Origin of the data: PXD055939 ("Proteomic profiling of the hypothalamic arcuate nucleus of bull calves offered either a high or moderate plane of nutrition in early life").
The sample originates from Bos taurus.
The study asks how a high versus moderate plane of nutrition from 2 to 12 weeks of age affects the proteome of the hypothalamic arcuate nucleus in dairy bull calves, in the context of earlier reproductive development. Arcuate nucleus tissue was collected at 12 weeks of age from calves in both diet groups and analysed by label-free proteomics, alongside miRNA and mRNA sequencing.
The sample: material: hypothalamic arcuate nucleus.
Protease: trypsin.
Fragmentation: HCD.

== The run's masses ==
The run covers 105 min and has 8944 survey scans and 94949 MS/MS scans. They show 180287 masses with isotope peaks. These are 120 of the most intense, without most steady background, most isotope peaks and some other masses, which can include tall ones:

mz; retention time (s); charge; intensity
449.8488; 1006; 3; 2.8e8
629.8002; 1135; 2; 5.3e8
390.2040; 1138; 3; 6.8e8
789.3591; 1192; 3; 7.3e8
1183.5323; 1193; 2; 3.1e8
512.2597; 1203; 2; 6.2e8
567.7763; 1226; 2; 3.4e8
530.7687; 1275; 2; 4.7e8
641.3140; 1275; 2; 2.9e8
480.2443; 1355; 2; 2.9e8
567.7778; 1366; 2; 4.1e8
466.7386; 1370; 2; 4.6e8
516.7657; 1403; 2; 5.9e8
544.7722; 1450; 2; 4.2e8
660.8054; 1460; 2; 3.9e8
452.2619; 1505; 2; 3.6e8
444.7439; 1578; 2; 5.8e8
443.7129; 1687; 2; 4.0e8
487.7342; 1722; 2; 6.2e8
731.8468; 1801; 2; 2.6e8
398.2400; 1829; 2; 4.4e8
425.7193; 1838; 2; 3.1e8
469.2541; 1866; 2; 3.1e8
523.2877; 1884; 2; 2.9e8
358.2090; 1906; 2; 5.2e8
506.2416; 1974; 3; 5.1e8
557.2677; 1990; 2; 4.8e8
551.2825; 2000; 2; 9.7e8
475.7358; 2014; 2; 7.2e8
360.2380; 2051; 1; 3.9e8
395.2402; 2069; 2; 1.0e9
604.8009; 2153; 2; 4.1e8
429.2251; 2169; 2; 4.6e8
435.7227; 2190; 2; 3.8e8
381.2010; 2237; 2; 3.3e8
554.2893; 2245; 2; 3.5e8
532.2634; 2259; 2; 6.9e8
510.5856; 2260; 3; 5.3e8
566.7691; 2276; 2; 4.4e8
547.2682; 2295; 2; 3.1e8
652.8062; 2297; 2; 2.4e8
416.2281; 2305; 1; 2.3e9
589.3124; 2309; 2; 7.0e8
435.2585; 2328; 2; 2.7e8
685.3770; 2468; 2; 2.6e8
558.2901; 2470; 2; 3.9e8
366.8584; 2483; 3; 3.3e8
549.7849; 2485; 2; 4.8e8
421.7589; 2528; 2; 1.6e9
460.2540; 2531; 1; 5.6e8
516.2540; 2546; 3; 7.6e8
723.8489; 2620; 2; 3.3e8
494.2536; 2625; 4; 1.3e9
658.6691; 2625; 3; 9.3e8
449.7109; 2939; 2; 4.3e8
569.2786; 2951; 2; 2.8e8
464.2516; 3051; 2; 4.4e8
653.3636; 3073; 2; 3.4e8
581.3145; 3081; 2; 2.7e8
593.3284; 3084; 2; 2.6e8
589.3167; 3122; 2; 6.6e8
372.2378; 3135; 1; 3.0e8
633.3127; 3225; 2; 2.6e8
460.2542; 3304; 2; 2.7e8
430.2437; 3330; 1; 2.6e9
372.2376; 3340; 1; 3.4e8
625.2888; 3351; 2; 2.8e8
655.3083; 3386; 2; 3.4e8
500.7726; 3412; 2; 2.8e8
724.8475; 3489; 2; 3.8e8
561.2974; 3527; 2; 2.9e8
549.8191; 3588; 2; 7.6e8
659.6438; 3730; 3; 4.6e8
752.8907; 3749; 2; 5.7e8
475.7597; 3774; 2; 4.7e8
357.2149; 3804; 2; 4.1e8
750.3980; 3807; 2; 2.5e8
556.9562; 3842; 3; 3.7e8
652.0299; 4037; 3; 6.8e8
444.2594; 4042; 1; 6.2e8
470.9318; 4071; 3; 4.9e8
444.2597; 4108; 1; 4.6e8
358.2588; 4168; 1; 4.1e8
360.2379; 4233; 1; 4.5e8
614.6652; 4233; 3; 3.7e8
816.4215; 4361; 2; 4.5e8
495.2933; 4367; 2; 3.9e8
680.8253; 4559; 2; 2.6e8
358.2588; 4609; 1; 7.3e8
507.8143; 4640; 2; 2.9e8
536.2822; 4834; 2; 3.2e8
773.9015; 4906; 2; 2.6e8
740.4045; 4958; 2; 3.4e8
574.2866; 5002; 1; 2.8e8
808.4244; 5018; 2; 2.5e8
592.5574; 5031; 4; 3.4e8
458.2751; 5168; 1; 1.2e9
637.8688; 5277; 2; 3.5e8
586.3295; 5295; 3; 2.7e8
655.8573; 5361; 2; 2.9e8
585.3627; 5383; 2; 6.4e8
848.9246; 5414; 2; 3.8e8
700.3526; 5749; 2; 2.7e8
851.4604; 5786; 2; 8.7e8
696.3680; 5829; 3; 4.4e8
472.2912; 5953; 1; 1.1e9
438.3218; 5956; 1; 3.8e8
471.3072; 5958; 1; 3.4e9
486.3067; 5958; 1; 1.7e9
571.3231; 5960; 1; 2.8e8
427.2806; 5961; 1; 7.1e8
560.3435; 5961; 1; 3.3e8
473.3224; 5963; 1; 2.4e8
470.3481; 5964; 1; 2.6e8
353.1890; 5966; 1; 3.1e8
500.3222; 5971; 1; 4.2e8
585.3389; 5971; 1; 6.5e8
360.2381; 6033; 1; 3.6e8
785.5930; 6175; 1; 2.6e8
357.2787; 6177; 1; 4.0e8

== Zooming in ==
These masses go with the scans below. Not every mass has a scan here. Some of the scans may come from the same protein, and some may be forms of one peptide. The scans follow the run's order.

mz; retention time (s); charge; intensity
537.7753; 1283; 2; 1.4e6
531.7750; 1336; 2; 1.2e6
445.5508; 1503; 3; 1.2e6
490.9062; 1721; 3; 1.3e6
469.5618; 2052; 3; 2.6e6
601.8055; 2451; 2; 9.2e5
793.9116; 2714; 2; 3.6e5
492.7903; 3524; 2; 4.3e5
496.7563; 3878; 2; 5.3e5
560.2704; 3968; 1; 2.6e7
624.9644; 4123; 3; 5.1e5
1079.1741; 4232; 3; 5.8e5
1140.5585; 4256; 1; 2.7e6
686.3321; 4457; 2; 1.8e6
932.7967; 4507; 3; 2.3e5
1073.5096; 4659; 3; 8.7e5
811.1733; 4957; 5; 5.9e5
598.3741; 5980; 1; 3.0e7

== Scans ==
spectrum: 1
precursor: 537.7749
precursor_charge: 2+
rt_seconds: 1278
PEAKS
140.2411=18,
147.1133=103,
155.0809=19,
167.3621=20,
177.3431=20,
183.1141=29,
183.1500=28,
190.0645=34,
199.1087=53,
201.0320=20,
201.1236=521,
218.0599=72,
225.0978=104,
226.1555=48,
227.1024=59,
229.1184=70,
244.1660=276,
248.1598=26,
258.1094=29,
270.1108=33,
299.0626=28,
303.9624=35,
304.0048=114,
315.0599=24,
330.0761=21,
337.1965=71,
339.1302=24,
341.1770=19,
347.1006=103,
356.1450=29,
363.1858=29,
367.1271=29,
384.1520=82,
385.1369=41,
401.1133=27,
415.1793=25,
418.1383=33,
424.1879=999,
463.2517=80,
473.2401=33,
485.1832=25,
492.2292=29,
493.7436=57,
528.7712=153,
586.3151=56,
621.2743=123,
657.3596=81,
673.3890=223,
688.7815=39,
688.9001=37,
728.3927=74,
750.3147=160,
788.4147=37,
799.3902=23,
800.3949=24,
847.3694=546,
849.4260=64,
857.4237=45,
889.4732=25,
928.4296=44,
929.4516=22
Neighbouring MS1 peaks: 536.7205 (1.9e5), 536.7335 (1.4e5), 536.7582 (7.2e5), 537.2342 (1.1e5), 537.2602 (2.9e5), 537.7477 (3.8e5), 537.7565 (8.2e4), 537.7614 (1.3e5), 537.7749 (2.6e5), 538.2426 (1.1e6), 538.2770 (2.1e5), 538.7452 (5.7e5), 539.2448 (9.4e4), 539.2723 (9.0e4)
Rank 1: QGTDPISQTK (99%)
Source protein: Kinesin light chain 4 (KLC4, Q2HJJ0)
Assigned peaks: y6 = 673.3890, p-18^2+ = 528.7712, y1 = 147.1133, b4-18 = 384.1520, y4 = 463.2517, y6^2+ = 337.1965, b9 = 928.4296, b4-17 = 385.1369, y7 = 788.4147, b3-17 = 270.1108, y2 = 248.1598, y8 = 889.4732, y9-17 = 929.4516
Apparently also in the isolation window: C(cam)GEAALNDPK, charge 2, m/z 537.75; its peaks: b2 = 218.0599, y2 = 244.1660, b3 = 347.1006, b4 = 418.1383, y6 = 657.3596, y7 = 728.3927

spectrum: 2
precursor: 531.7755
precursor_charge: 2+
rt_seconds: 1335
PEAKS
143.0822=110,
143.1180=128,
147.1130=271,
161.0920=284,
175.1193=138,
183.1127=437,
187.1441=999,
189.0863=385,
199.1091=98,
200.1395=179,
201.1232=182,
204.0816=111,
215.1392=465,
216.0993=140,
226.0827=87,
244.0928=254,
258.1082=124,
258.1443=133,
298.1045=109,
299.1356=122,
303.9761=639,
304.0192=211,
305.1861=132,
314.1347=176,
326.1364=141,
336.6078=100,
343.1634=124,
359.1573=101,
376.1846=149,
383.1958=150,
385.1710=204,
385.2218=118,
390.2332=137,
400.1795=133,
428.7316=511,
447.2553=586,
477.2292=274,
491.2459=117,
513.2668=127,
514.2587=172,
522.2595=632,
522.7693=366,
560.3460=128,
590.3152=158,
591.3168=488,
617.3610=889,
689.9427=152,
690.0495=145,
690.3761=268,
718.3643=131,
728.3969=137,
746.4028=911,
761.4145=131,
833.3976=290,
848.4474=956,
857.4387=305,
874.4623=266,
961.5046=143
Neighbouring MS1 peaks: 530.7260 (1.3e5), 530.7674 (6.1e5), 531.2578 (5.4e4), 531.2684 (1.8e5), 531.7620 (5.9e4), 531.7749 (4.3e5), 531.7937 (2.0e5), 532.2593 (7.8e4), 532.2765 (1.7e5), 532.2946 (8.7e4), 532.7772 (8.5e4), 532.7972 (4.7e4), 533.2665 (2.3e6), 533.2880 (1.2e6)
Rank 1: TSQEGLGGSVK (99%)
Source protein: Kinesin light chain 4 (KLC4, Q2HJJ0)
Assigned peaks: y8 = 746.4028, y7 = 617.3610, y5 = 447.2553, y9-18^2+ = 428.7316, b2 = 189.0863, p-18^2+ = 522.7693, y9-17 = 857.4387, a2 = 161.0920, y1 = 147.1130, y9 = 874.4623, y10 = 961.5046, y8-18 = 728.3969, y4 = 390.2332, y6 = 560.3460, b3-18 = 299.1356
Apparently also in the isolation window: QVDQLTNDK, charge 2, m/z 530.77; its peaks: b3 = 343.1634, y3 = 376.1846, y4 = 477.2292, y5 = 590.3152, y7 = 833.3976

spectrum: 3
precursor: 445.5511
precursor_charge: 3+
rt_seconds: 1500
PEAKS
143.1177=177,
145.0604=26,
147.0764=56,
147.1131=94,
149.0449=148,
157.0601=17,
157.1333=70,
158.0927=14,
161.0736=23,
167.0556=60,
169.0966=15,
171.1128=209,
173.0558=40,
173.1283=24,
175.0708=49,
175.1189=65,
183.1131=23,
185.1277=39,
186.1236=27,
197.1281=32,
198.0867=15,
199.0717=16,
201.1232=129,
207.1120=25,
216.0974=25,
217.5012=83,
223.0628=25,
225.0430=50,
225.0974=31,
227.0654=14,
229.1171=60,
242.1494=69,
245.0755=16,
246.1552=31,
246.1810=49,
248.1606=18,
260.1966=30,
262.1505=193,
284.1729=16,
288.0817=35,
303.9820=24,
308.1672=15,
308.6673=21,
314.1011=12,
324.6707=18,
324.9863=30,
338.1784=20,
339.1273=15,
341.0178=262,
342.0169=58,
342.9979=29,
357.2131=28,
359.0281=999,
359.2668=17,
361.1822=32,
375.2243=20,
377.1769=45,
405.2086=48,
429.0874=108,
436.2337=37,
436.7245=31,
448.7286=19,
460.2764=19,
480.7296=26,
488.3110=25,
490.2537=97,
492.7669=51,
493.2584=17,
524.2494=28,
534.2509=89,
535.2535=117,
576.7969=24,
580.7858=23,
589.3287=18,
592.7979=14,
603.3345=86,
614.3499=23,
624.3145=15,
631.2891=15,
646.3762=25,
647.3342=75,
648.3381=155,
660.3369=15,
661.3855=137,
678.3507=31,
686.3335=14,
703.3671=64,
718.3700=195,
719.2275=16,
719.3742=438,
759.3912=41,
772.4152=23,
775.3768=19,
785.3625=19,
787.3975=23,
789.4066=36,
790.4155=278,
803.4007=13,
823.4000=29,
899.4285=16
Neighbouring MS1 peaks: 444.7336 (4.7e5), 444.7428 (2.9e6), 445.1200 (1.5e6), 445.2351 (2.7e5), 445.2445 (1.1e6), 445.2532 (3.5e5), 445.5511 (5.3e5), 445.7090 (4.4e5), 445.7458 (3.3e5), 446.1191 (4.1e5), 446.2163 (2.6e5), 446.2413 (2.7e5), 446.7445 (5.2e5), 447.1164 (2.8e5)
Rank 1: SSLSHSM(ox)VIDSR (90%)
Source protein: Sorting and assembly machinery component 50 homolog (SAMM50, Q2HJ55)
Assigned peaks: y2 = 262.1505, y4 = 490.2537, y1 = 175.1189, a2 = 147.0764, b2 = 175.0708, y3 = 377.1769, y7 = 823.4000, y9^2+ = 524.2494, y8^2+ = 480.7296, y10^2+ = 580.7858, y8-64^2+ = 448.7286, y5 = 589.3287, b2-18 = 157.0601, y11^2+ = 624.3145, y1-17 = 158.0927

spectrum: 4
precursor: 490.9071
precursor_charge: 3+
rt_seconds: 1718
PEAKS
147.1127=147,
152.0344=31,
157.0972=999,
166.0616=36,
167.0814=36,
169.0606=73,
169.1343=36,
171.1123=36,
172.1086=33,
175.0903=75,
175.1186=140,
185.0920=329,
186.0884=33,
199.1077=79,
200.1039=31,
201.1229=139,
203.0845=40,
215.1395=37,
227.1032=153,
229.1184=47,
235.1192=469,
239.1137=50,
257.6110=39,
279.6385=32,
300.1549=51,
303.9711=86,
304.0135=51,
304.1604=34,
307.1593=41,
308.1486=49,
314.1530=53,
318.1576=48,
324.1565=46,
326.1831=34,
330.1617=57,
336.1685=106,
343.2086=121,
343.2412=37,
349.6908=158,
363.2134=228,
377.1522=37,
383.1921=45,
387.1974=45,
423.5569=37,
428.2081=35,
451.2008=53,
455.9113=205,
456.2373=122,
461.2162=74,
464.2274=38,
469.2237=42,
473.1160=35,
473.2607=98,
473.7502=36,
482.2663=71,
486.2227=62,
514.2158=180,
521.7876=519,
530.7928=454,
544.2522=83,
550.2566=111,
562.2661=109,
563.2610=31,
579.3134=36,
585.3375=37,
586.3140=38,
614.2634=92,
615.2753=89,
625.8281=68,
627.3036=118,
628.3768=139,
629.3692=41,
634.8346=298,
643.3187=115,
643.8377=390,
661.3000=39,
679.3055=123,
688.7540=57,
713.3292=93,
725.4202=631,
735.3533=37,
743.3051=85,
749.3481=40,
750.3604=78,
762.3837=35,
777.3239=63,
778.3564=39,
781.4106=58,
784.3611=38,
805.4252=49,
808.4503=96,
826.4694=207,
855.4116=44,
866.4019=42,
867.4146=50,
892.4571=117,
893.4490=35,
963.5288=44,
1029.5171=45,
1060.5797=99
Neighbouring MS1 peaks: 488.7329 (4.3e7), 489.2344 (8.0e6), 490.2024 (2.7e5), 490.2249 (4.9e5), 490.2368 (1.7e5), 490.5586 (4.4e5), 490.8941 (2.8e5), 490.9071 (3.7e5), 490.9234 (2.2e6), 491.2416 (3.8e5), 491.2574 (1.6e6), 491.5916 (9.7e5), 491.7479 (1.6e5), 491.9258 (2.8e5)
Rank 1: GQGAQHSGYEIPAR (90%)
Source protein: Kinesin light chain 4 (KLC4, Q2HJJ0)
Assigned peaks: y1 = 175.1186, y3 = 343.2086, y8 = 892.4571, y12^2+ = 643.3187, b2-17 = 169.0606, y7 = 805.4252, y9 = 1029.5171, y5 = 585.3375, y3-17 = 326.1831, y3^2+ = 172.1086, b2 = 186.0884
Apparently also in the isolation window: SPPEPHTPPSTPVK, charge 3, m/z 490.92; its peaks: y1 = 147.1127, b2 = 185.0920, y7 = 725.4202, y8 = 826.4694, y9 = 963.5288, y10 = 1060.5797

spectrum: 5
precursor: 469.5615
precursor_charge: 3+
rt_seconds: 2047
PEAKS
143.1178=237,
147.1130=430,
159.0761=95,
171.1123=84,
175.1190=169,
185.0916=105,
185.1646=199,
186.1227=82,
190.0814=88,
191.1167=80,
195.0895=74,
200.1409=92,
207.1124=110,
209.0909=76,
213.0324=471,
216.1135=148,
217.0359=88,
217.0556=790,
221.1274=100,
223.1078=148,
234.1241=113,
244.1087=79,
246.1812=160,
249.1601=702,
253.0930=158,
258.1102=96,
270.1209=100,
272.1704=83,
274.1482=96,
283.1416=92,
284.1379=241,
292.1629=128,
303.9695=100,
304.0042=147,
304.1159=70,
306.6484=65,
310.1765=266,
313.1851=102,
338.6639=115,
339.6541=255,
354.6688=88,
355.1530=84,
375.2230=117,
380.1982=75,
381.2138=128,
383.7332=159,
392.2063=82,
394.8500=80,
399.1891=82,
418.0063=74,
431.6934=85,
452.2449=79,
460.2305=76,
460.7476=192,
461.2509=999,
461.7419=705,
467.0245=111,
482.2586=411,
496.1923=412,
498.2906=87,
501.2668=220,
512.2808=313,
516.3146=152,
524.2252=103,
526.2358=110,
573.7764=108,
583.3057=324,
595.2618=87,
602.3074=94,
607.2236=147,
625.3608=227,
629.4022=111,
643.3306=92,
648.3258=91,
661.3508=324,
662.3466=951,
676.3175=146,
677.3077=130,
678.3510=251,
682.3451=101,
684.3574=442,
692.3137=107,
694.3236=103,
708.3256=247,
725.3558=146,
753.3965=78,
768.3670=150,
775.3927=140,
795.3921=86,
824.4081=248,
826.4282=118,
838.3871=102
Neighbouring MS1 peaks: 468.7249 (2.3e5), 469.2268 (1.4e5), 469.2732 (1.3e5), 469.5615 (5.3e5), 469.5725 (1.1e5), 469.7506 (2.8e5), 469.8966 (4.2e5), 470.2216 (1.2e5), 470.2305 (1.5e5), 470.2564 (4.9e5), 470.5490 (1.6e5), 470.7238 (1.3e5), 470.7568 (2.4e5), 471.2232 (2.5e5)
Rank 1: GWHDVQTTTAYK (99%)
Source protein: TPD52 like 1 (TPD52L1, Q0VBY4)
Assigned peaks: y6 = 684.3574, y1 = 147.1130, b4 = 496.1923, y4 = 482.2586, y5 = 583.3057, y2 = 310.1765, a2 = 216.1135, y3 = 381.2138, y5^2+ = 292.1629, y10-17^2+ = 573.7764, b5 = 595.2618, y7-17 = 795.3921, b2 = 244.1087

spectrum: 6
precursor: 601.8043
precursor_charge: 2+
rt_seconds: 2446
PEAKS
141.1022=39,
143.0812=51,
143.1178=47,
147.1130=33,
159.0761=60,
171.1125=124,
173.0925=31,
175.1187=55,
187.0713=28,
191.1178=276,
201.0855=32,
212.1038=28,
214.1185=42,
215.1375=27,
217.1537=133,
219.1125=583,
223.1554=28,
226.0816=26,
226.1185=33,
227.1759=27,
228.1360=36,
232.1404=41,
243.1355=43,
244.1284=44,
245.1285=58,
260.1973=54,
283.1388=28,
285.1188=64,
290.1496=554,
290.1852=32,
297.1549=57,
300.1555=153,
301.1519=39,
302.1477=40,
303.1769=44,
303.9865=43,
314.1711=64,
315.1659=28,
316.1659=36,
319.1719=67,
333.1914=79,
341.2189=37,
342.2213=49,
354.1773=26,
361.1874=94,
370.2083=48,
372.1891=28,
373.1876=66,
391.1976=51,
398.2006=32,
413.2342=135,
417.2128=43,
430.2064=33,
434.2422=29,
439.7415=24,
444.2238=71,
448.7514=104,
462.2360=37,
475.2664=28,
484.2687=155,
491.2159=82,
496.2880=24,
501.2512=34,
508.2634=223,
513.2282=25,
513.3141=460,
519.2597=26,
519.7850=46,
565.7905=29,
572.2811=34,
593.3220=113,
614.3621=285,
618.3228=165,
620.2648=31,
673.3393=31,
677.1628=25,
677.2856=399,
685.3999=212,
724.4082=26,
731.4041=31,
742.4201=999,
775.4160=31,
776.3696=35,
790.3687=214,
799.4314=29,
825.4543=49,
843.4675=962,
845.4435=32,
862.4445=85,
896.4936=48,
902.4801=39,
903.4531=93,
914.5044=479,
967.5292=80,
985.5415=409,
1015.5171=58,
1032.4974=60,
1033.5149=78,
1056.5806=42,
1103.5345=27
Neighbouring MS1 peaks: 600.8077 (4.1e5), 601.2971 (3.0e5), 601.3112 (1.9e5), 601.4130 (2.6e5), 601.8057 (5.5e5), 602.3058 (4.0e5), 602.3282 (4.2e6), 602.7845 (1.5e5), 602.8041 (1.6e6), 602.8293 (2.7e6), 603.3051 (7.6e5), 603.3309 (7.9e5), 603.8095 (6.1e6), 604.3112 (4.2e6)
Rank 1: VAELLGEGDSGR (90%)
Source protein: Kinesin light chain 4 (KLC4, Q2HJJ0)
Assigned peaks: y7 = 677.2856, y8 = 790.3687, b3 = 300.1555, b2 = 171.1125, y9 = 903.4531, y5 = 491.2159, y3 = 319.1719, y10 = 1032.4974, y1 = 175.1187, a2 = 143.1178, y2 = 232.1404, y3-17 = 302.1477, y6 = 620.2648, y11 = 1103.5345
Apparently also in the isolation window: FAAATGATPIAGR, charge 2, m/z 602.33; its peaks: b2 = 219.1125, b3 = 290.1496, y3 = 303.1769, b4 = 361.1874, b5 = 462.2360, y5 = 513.3141, b6 = 519.2597, y6 = 614.3621, y7 = 685.3999, y8 = 742.4201, y9 = 843.4675, y10 = 914.5044, y11 = 985.5415, y12 = 1056.5806

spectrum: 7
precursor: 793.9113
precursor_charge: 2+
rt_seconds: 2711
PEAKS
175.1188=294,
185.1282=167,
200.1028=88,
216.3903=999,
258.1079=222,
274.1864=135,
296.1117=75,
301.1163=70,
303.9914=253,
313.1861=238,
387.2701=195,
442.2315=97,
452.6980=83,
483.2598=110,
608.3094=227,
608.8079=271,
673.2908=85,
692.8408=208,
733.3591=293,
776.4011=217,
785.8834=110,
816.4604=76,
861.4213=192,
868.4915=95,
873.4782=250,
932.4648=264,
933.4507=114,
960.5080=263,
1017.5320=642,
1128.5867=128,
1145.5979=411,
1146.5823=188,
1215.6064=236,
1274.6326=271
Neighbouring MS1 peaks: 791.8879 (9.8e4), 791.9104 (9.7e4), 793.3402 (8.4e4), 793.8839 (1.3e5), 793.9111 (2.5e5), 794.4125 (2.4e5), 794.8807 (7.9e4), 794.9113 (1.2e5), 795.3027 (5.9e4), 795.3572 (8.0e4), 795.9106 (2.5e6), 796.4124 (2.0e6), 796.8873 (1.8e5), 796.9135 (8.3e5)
Rank 1: LAQEQGSGDNSLLVR (99%)
Source protein: Vacuolar protein sorting-associated protein 51 homolog (VPS51, A6QQ47)
Assigned peaks: y10 = 1017.5320, y11 = 1145.5979, y1 = 175.1188, y12 = 1274.6326, y9 = 960.5080, y8 = 873.4782, b3 = 313.1861, internal QE = 258.1079, y13-18^2+ = 692.8408, y3 = 387.2701, b2 = 185.1282, y2 = 274.1864, b4 = 442.2315, internal AQ = 200.1028, y7 = 816.4604

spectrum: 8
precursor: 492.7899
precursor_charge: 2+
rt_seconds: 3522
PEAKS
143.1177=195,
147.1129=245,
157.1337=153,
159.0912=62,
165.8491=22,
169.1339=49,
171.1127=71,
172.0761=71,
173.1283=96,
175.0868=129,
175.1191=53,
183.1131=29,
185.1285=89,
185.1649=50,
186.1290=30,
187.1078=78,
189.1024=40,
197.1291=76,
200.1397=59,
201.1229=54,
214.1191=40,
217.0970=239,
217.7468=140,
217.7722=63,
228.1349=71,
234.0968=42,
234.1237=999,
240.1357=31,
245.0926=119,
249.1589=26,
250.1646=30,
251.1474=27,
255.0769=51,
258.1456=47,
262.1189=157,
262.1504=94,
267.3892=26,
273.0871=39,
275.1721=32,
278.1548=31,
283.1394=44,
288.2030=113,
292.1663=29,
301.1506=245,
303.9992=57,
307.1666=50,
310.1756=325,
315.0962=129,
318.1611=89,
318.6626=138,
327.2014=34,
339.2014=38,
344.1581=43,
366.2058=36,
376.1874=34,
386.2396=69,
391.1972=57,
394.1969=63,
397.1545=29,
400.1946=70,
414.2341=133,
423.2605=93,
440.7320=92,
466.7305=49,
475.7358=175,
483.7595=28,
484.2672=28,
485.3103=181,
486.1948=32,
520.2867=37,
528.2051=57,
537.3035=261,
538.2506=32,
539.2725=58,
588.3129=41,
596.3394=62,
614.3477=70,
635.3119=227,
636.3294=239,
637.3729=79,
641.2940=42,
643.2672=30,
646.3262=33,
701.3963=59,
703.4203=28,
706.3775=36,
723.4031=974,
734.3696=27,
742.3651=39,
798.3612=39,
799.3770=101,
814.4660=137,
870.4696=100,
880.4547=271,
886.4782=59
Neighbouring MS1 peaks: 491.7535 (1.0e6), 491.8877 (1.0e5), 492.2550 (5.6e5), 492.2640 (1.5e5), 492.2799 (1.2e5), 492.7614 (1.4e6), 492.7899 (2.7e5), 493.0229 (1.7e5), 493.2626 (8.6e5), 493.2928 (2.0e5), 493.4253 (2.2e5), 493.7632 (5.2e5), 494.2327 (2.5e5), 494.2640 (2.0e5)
Rank 1: GLSLEPLQK (90%)
Source protein: Ribosomal biogenesis factor (A0A0A0MPA5)
Assigned peaks: y1 = 147.1129, a2 = 143.1177, y4 = 485.3103, y7 = 814.4660, b2 = 171.1127, y5 = 614.3477, y5-18 = 596.3394, b3 = 258.1456, y2 = 275.1721, b3-18 = 240.1357
Apparently also in the isolation window: NFSVNLYK, charge 2, m/z 492.76; its peaks: b2 = 262.1189, y2 = 310.1756, y3 = 423.2605, y4 = 537.3035, y6 = 723.4031, y7 = 870.4696

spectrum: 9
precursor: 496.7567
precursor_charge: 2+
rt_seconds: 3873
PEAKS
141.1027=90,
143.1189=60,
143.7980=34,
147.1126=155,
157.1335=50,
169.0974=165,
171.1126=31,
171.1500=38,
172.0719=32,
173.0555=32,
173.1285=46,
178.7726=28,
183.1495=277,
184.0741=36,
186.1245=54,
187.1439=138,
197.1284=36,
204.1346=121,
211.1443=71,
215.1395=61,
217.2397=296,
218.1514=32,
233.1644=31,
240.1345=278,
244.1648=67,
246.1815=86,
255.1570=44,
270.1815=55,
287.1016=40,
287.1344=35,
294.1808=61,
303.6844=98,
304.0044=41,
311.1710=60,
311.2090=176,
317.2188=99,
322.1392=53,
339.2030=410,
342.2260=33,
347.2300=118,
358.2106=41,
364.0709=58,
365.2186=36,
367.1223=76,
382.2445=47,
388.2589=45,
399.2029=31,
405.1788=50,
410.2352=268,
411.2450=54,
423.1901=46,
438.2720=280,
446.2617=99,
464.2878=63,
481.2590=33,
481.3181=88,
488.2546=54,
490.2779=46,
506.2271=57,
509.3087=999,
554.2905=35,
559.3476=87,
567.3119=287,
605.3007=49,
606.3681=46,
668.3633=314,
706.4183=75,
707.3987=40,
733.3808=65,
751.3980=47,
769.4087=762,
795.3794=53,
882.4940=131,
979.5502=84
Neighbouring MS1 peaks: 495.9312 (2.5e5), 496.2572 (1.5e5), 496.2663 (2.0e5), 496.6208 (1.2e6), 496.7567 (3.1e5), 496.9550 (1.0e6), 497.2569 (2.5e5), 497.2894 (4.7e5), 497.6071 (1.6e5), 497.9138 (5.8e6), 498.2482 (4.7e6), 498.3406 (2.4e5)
Rank 1: DGNFLELGK (90%)
Source protein: Calcium voltage-gated channel auxiliary subunit alpha2delta 3 (CACNA2D3, A0A3Q1MA75)
Assigned peaks: y1 = 147.1126, y2 = 204.1346, y4 = 446.2617, y3 = 317.2188, y5 = 559.3476, y6 = 706.4183, y2-18 = 186.1245, b3 = 287.1016, b2 = 173.0555

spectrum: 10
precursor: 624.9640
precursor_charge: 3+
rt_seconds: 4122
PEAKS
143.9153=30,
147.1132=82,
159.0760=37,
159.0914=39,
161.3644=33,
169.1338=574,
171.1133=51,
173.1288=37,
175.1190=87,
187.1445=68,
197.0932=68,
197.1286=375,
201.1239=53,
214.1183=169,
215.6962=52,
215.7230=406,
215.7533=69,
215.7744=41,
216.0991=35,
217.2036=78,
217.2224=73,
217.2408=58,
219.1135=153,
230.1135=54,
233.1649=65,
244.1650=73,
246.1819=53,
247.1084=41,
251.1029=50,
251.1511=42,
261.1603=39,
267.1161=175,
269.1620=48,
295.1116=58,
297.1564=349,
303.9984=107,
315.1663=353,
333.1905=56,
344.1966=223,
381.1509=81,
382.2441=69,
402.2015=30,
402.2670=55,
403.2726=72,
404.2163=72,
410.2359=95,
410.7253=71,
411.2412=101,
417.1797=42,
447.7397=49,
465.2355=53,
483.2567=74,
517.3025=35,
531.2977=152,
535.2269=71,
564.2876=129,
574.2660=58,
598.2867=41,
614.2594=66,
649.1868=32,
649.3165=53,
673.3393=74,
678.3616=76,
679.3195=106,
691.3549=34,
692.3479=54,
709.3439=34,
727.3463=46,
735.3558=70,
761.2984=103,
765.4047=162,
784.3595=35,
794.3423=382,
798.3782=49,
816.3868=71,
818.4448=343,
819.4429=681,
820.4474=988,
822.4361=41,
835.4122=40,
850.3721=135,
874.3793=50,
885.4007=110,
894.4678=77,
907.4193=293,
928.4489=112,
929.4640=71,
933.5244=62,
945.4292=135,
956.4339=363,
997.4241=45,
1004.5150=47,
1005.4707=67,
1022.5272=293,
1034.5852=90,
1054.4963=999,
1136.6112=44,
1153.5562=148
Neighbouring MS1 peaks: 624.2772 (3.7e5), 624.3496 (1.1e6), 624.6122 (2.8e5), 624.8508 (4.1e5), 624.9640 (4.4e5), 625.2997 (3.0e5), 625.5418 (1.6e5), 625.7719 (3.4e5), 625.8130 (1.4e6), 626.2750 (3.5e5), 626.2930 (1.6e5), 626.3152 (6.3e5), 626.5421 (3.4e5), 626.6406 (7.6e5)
Rank 1: ETDRGVSAEYSFPTWK (90%)
Source protein: Sorting and assembly machinery component 50 homolog (SAMM50, Q2HJ55)
Assigned peaks: y6 = 765.4047, y4 = 531.2977, b9 = 945.4292, y7 = 928.4489, y1 = 147.1132, y5 = 678.3616, b8 = 816.3868, y2 = 333.1905, y11-17^2+ = 649.3165, b8-18 = 798.3782, b7-18 = 727.3463, W immonium = 159.0914
Apparently also in the isolation window: M(ox)HESLM(ox)LFDSIC(cam)NNK, charge 3, m/z 624.28; its peaks: y4 = 535.2269, b5 = 614.2594, b6 = 761.2984, y7 = 850.3721, b7 = 874.3793

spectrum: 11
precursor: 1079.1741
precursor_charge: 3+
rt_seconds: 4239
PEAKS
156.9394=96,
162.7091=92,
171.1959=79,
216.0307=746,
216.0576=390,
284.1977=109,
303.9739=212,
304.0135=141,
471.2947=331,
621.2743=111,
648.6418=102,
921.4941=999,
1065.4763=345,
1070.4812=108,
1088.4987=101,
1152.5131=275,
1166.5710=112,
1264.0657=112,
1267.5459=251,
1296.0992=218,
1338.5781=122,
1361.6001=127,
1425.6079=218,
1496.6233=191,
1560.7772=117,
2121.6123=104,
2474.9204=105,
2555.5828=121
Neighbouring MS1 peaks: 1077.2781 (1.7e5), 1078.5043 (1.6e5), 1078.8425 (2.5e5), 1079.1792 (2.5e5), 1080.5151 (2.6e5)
Rank 1: GLLETEPLQGRDEDAIASADSPSM(ox)LSEEEK with an M+2 precursor (70%); or GLLETEPLQGRDEDAIASADSP(ox)SMLSEEEK with an M+2 precursor (15%)
Source protein: TPD52 like 1 (TPD52L1, Q0VBY4)
Assigned peaks (top candidate): y9 = 1065.4763, y10 = 1152.5131, y11 = 1267.5459, y24^2+ = 1296.0992, y13 = 1425.6079, y12 = 1338.5781, y5 = 621.2743, b3 = 284.1977

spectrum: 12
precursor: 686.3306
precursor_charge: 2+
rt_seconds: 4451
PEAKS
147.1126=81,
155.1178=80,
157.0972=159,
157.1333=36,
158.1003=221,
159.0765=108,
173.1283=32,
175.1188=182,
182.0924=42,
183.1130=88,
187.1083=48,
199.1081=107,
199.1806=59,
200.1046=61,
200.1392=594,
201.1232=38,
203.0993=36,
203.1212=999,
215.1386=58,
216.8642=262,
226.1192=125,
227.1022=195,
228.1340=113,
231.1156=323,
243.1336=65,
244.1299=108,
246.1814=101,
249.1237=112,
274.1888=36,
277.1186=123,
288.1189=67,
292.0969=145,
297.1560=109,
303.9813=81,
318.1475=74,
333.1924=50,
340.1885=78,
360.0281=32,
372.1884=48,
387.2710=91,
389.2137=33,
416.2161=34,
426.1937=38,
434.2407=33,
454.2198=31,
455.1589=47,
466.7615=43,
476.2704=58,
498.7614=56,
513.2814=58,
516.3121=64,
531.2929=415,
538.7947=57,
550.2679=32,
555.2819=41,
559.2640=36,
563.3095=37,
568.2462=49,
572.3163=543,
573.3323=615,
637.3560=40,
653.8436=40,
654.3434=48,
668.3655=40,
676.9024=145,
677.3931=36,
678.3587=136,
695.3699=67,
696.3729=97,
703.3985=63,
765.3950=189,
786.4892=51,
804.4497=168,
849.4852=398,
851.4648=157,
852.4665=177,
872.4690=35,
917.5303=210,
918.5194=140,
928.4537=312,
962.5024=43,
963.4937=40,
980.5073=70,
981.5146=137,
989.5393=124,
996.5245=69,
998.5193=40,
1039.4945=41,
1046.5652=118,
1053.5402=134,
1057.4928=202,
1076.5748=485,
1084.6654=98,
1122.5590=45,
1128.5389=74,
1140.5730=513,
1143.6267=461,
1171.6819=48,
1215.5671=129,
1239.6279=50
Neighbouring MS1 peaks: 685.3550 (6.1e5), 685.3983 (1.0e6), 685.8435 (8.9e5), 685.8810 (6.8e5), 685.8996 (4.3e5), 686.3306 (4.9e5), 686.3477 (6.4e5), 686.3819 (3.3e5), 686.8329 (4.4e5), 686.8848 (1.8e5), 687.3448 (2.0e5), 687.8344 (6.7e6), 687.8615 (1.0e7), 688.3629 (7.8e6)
Relative to scan 10, this peptide measures about 501.22 Da lighter. Shared peaks include that scan's y1, y2, y4, y5, y6 and y7.
Rank 1: GVSAEYSFPTWK (99%)
Source protein: Sorting and assembly machinery component 50 homolog (SAMM50, Q2HJ55)
Assigned peaks: y4 = 531.2929, y7 = 928.4537, y8 = 1057.4928, y6 = 765.3950, b2 = 157.0972, y5 = 678.3587, y10 = 1215.5671, b3-18 = 226.1192, b4-18 = 297.1560, b3 = 244.1299, y1 = 147.1126, y9 = 1128.5389, y4-18 = 513.2814, y2 = 333.1924, y8-18 = 1039.4945, b5-18 = 426.1937, y3 = 434.2407
Apparently also in the isolation window: NLPEITNITEVK, charge 2, m/z 685.88; its peaks: b2 = 228.1340, y2 = 246.1814, y4 = 476.2704, b6 = 668.3655, y6 = 703.3985, y7 = 804.4497, y8 = 917.5303, y10 = 1143.6267

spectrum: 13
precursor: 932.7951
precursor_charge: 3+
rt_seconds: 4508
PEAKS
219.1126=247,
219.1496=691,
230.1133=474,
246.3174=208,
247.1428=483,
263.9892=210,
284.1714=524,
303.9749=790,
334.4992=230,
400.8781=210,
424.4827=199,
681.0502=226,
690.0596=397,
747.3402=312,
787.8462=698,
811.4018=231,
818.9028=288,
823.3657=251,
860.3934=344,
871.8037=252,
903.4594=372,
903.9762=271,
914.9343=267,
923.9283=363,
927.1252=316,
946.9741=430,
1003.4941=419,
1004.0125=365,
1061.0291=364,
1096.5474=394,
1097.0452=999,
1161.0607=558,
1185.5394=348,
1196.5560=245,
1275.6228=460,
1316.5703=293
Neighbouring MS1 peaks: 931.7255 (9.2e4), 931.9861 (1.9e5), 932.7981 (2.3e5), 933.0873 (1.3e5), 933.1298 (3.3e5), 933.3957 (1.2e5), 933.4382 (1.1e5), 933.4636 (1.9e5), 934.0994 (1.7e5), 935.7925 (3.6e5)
Rank 1: VFTQEADLSGITDDHELEVSQVVHK (90%)
Source protein: Serpin A3-8 (SERPINA3-8, A6QPQ2)
Assigned peaks: y20^2+ 13C = 1097.0452, a2 = 219.1496, y21^2+ = 1161.0607, y2 = 284.1714, b2 = 247.1428, y23^2+ = 1275.6228, y17^2+ = 946.9741, y20^2+ = 1096.5474, y16^2+ = 903.4594, y19^2+ = 1061.0291, p-17^3+ = 927.1252

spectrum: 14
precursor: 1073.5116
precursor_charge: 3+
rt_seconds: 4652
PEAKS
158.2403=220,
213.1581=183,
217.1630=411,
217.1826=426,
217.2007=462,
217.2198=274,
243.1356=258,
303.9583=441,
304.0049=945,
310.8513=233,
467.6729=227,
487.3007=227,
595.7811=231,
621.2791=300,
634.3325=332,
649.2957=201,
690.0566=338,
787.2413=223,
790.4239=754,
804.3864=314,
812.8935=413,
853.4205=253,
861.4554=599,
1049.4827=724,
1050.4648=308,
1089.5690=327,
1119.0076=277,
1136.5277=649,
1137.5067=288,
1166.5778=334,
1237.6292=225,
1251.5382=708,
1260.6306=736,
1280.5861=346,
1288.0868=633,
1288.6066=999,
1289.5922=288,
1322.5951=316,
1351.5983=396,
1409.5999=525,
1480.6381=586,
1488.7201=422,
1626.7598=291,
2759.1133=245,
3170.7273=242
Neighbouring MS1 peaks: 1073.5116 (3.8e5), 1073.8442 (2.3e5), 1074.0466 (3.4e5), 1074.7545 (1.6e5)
Rank 1: GLLETEPLQGRDEDAIASADSPSMLSEEEK with an M+1 precursor (90%)
Source protein: TPD52 like 1 (TPD52L1, Q0VBY4)
Assigned peaks: y9 = 1049.4827, y11 = 1251.5382, y10 = 1136.5277, y24^2+ = 1288.0868, y14 = 1480.6381, y13 = 1409.5999, b15^2+ = 812.8935, y12 = 1322.5951, b15-17^2+ = 804.3864, y5 = 621.2791, y21^2+ = 1119.0076

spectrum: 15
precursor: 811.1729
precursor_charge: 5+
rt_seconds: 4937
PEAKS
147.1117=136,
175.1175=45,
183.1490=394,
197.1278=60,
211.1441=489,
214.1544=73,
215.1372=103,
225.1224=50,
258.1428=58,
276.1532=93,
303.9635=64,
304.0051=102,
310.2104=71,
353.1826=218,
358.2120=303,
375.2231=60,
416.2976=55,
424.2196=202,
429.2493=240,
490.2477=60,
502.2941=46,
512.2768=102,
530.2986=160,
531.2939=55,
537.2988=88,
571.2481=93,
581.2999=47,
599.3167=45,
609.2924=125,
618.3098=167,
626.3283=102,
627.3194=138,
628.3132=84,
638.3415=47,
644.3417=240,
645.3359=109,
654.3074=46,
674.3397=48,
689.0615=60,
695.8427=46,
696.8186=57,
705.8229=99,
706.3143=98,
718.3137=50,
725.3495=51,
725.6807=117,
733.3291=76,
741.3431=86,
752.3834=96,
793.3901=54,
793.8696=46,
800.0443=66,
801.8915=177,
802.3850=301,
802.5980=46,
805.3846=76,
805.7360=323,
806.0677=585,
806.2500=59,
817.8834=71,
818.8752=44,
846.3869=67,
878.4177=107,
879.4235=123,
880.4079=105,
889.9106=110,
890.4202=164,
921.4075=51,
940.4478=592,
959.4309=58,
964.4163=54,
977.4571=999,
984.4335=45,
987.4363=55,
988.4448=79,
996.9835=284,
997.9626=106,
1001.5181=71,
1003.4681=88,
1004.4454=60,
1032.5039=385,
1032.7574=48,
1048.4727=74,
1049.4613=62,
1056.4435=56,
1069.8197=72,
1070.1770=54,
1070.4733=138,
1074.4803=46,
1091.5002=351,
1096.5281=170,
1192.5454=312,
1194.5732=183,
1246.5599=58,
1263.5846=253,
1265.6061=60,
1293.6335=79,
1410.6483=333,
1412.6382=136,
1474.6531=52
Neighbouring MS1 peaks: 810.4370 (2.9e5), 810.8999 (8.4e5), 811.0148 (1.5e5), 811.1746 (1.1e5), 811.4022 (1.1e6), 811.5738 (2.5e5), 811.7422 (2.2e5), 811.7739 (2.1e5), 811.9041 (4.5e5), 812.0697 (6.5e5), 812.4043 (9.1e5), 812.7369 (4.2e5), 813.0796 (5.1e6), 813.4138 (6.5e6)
Rank 1: unknown

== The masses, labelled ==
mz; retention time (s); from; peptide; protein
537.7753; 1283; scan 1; QGTDPISQTK; KLC4
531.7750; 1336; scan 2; TSQEGLGGSVK; KLC4
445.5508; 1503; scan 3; SSLSHSM(ox)VIDSR; SAMM50
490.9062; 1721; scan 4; GQGAQHSGYEIPAR; KLC4
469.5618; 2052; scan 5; GWHDVQTTTAYK; TPD52L1
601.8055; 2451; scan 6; VAELLGEGDSGR; KLC4
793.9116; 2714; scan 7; LAQEQGSGDNSLLVR; VPS51
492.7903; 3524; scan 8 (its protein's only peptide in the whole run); GLSLEPLQK; Ribosomal biogenesis factor (A0A0A0MPA5) (rests on one peptide)
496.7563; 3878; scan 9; DGNFLELGK; CACNA2D3
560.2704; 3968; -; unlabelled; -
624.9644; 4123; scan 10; ETDRGVSAEYSFPTWK; SAMM50
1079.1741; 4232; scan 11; GLLETEPLQGRDEDAIASADSPSM(ox)LSEEEK with an M+2 precursor (site uncertain); TPD52L1
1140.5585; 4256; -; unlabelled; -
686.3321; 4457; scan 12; GVSAEYSFPTWK; SAMM50
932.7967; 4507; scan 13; VFTQEADLSGITDDHELEVSQVVHK; SERPINA3-8
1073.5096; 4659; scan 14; GLLETEPLQGRDEDAIASADSPSMLSEEEK with an M+1 precursor; TPD52L1
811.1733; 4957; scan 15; unlabelled; -
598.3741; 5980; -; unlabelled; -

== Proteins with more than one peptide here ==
- Scans 1, 2, 4 and 6: 4 peptides of Kinesin light chain 4 (KLC4, Q2HJJ0). These scans cover residues 194-207 and 493-525 of its 616 residues.
- Scans 3, 10 and 12: 3 peptides of Sorting and assembly machinery component 50 homolog (SAMM50, Q2HJ55). These scans cover residues 206-221 and 256-267 of its 469 residues.
- Scans 5, 11 and 14: 2 peptides of TPD52 like 1 (TPD52L1, Q0VBY4). These scans cover residues 7-36 and 86-97 of its 209 residues.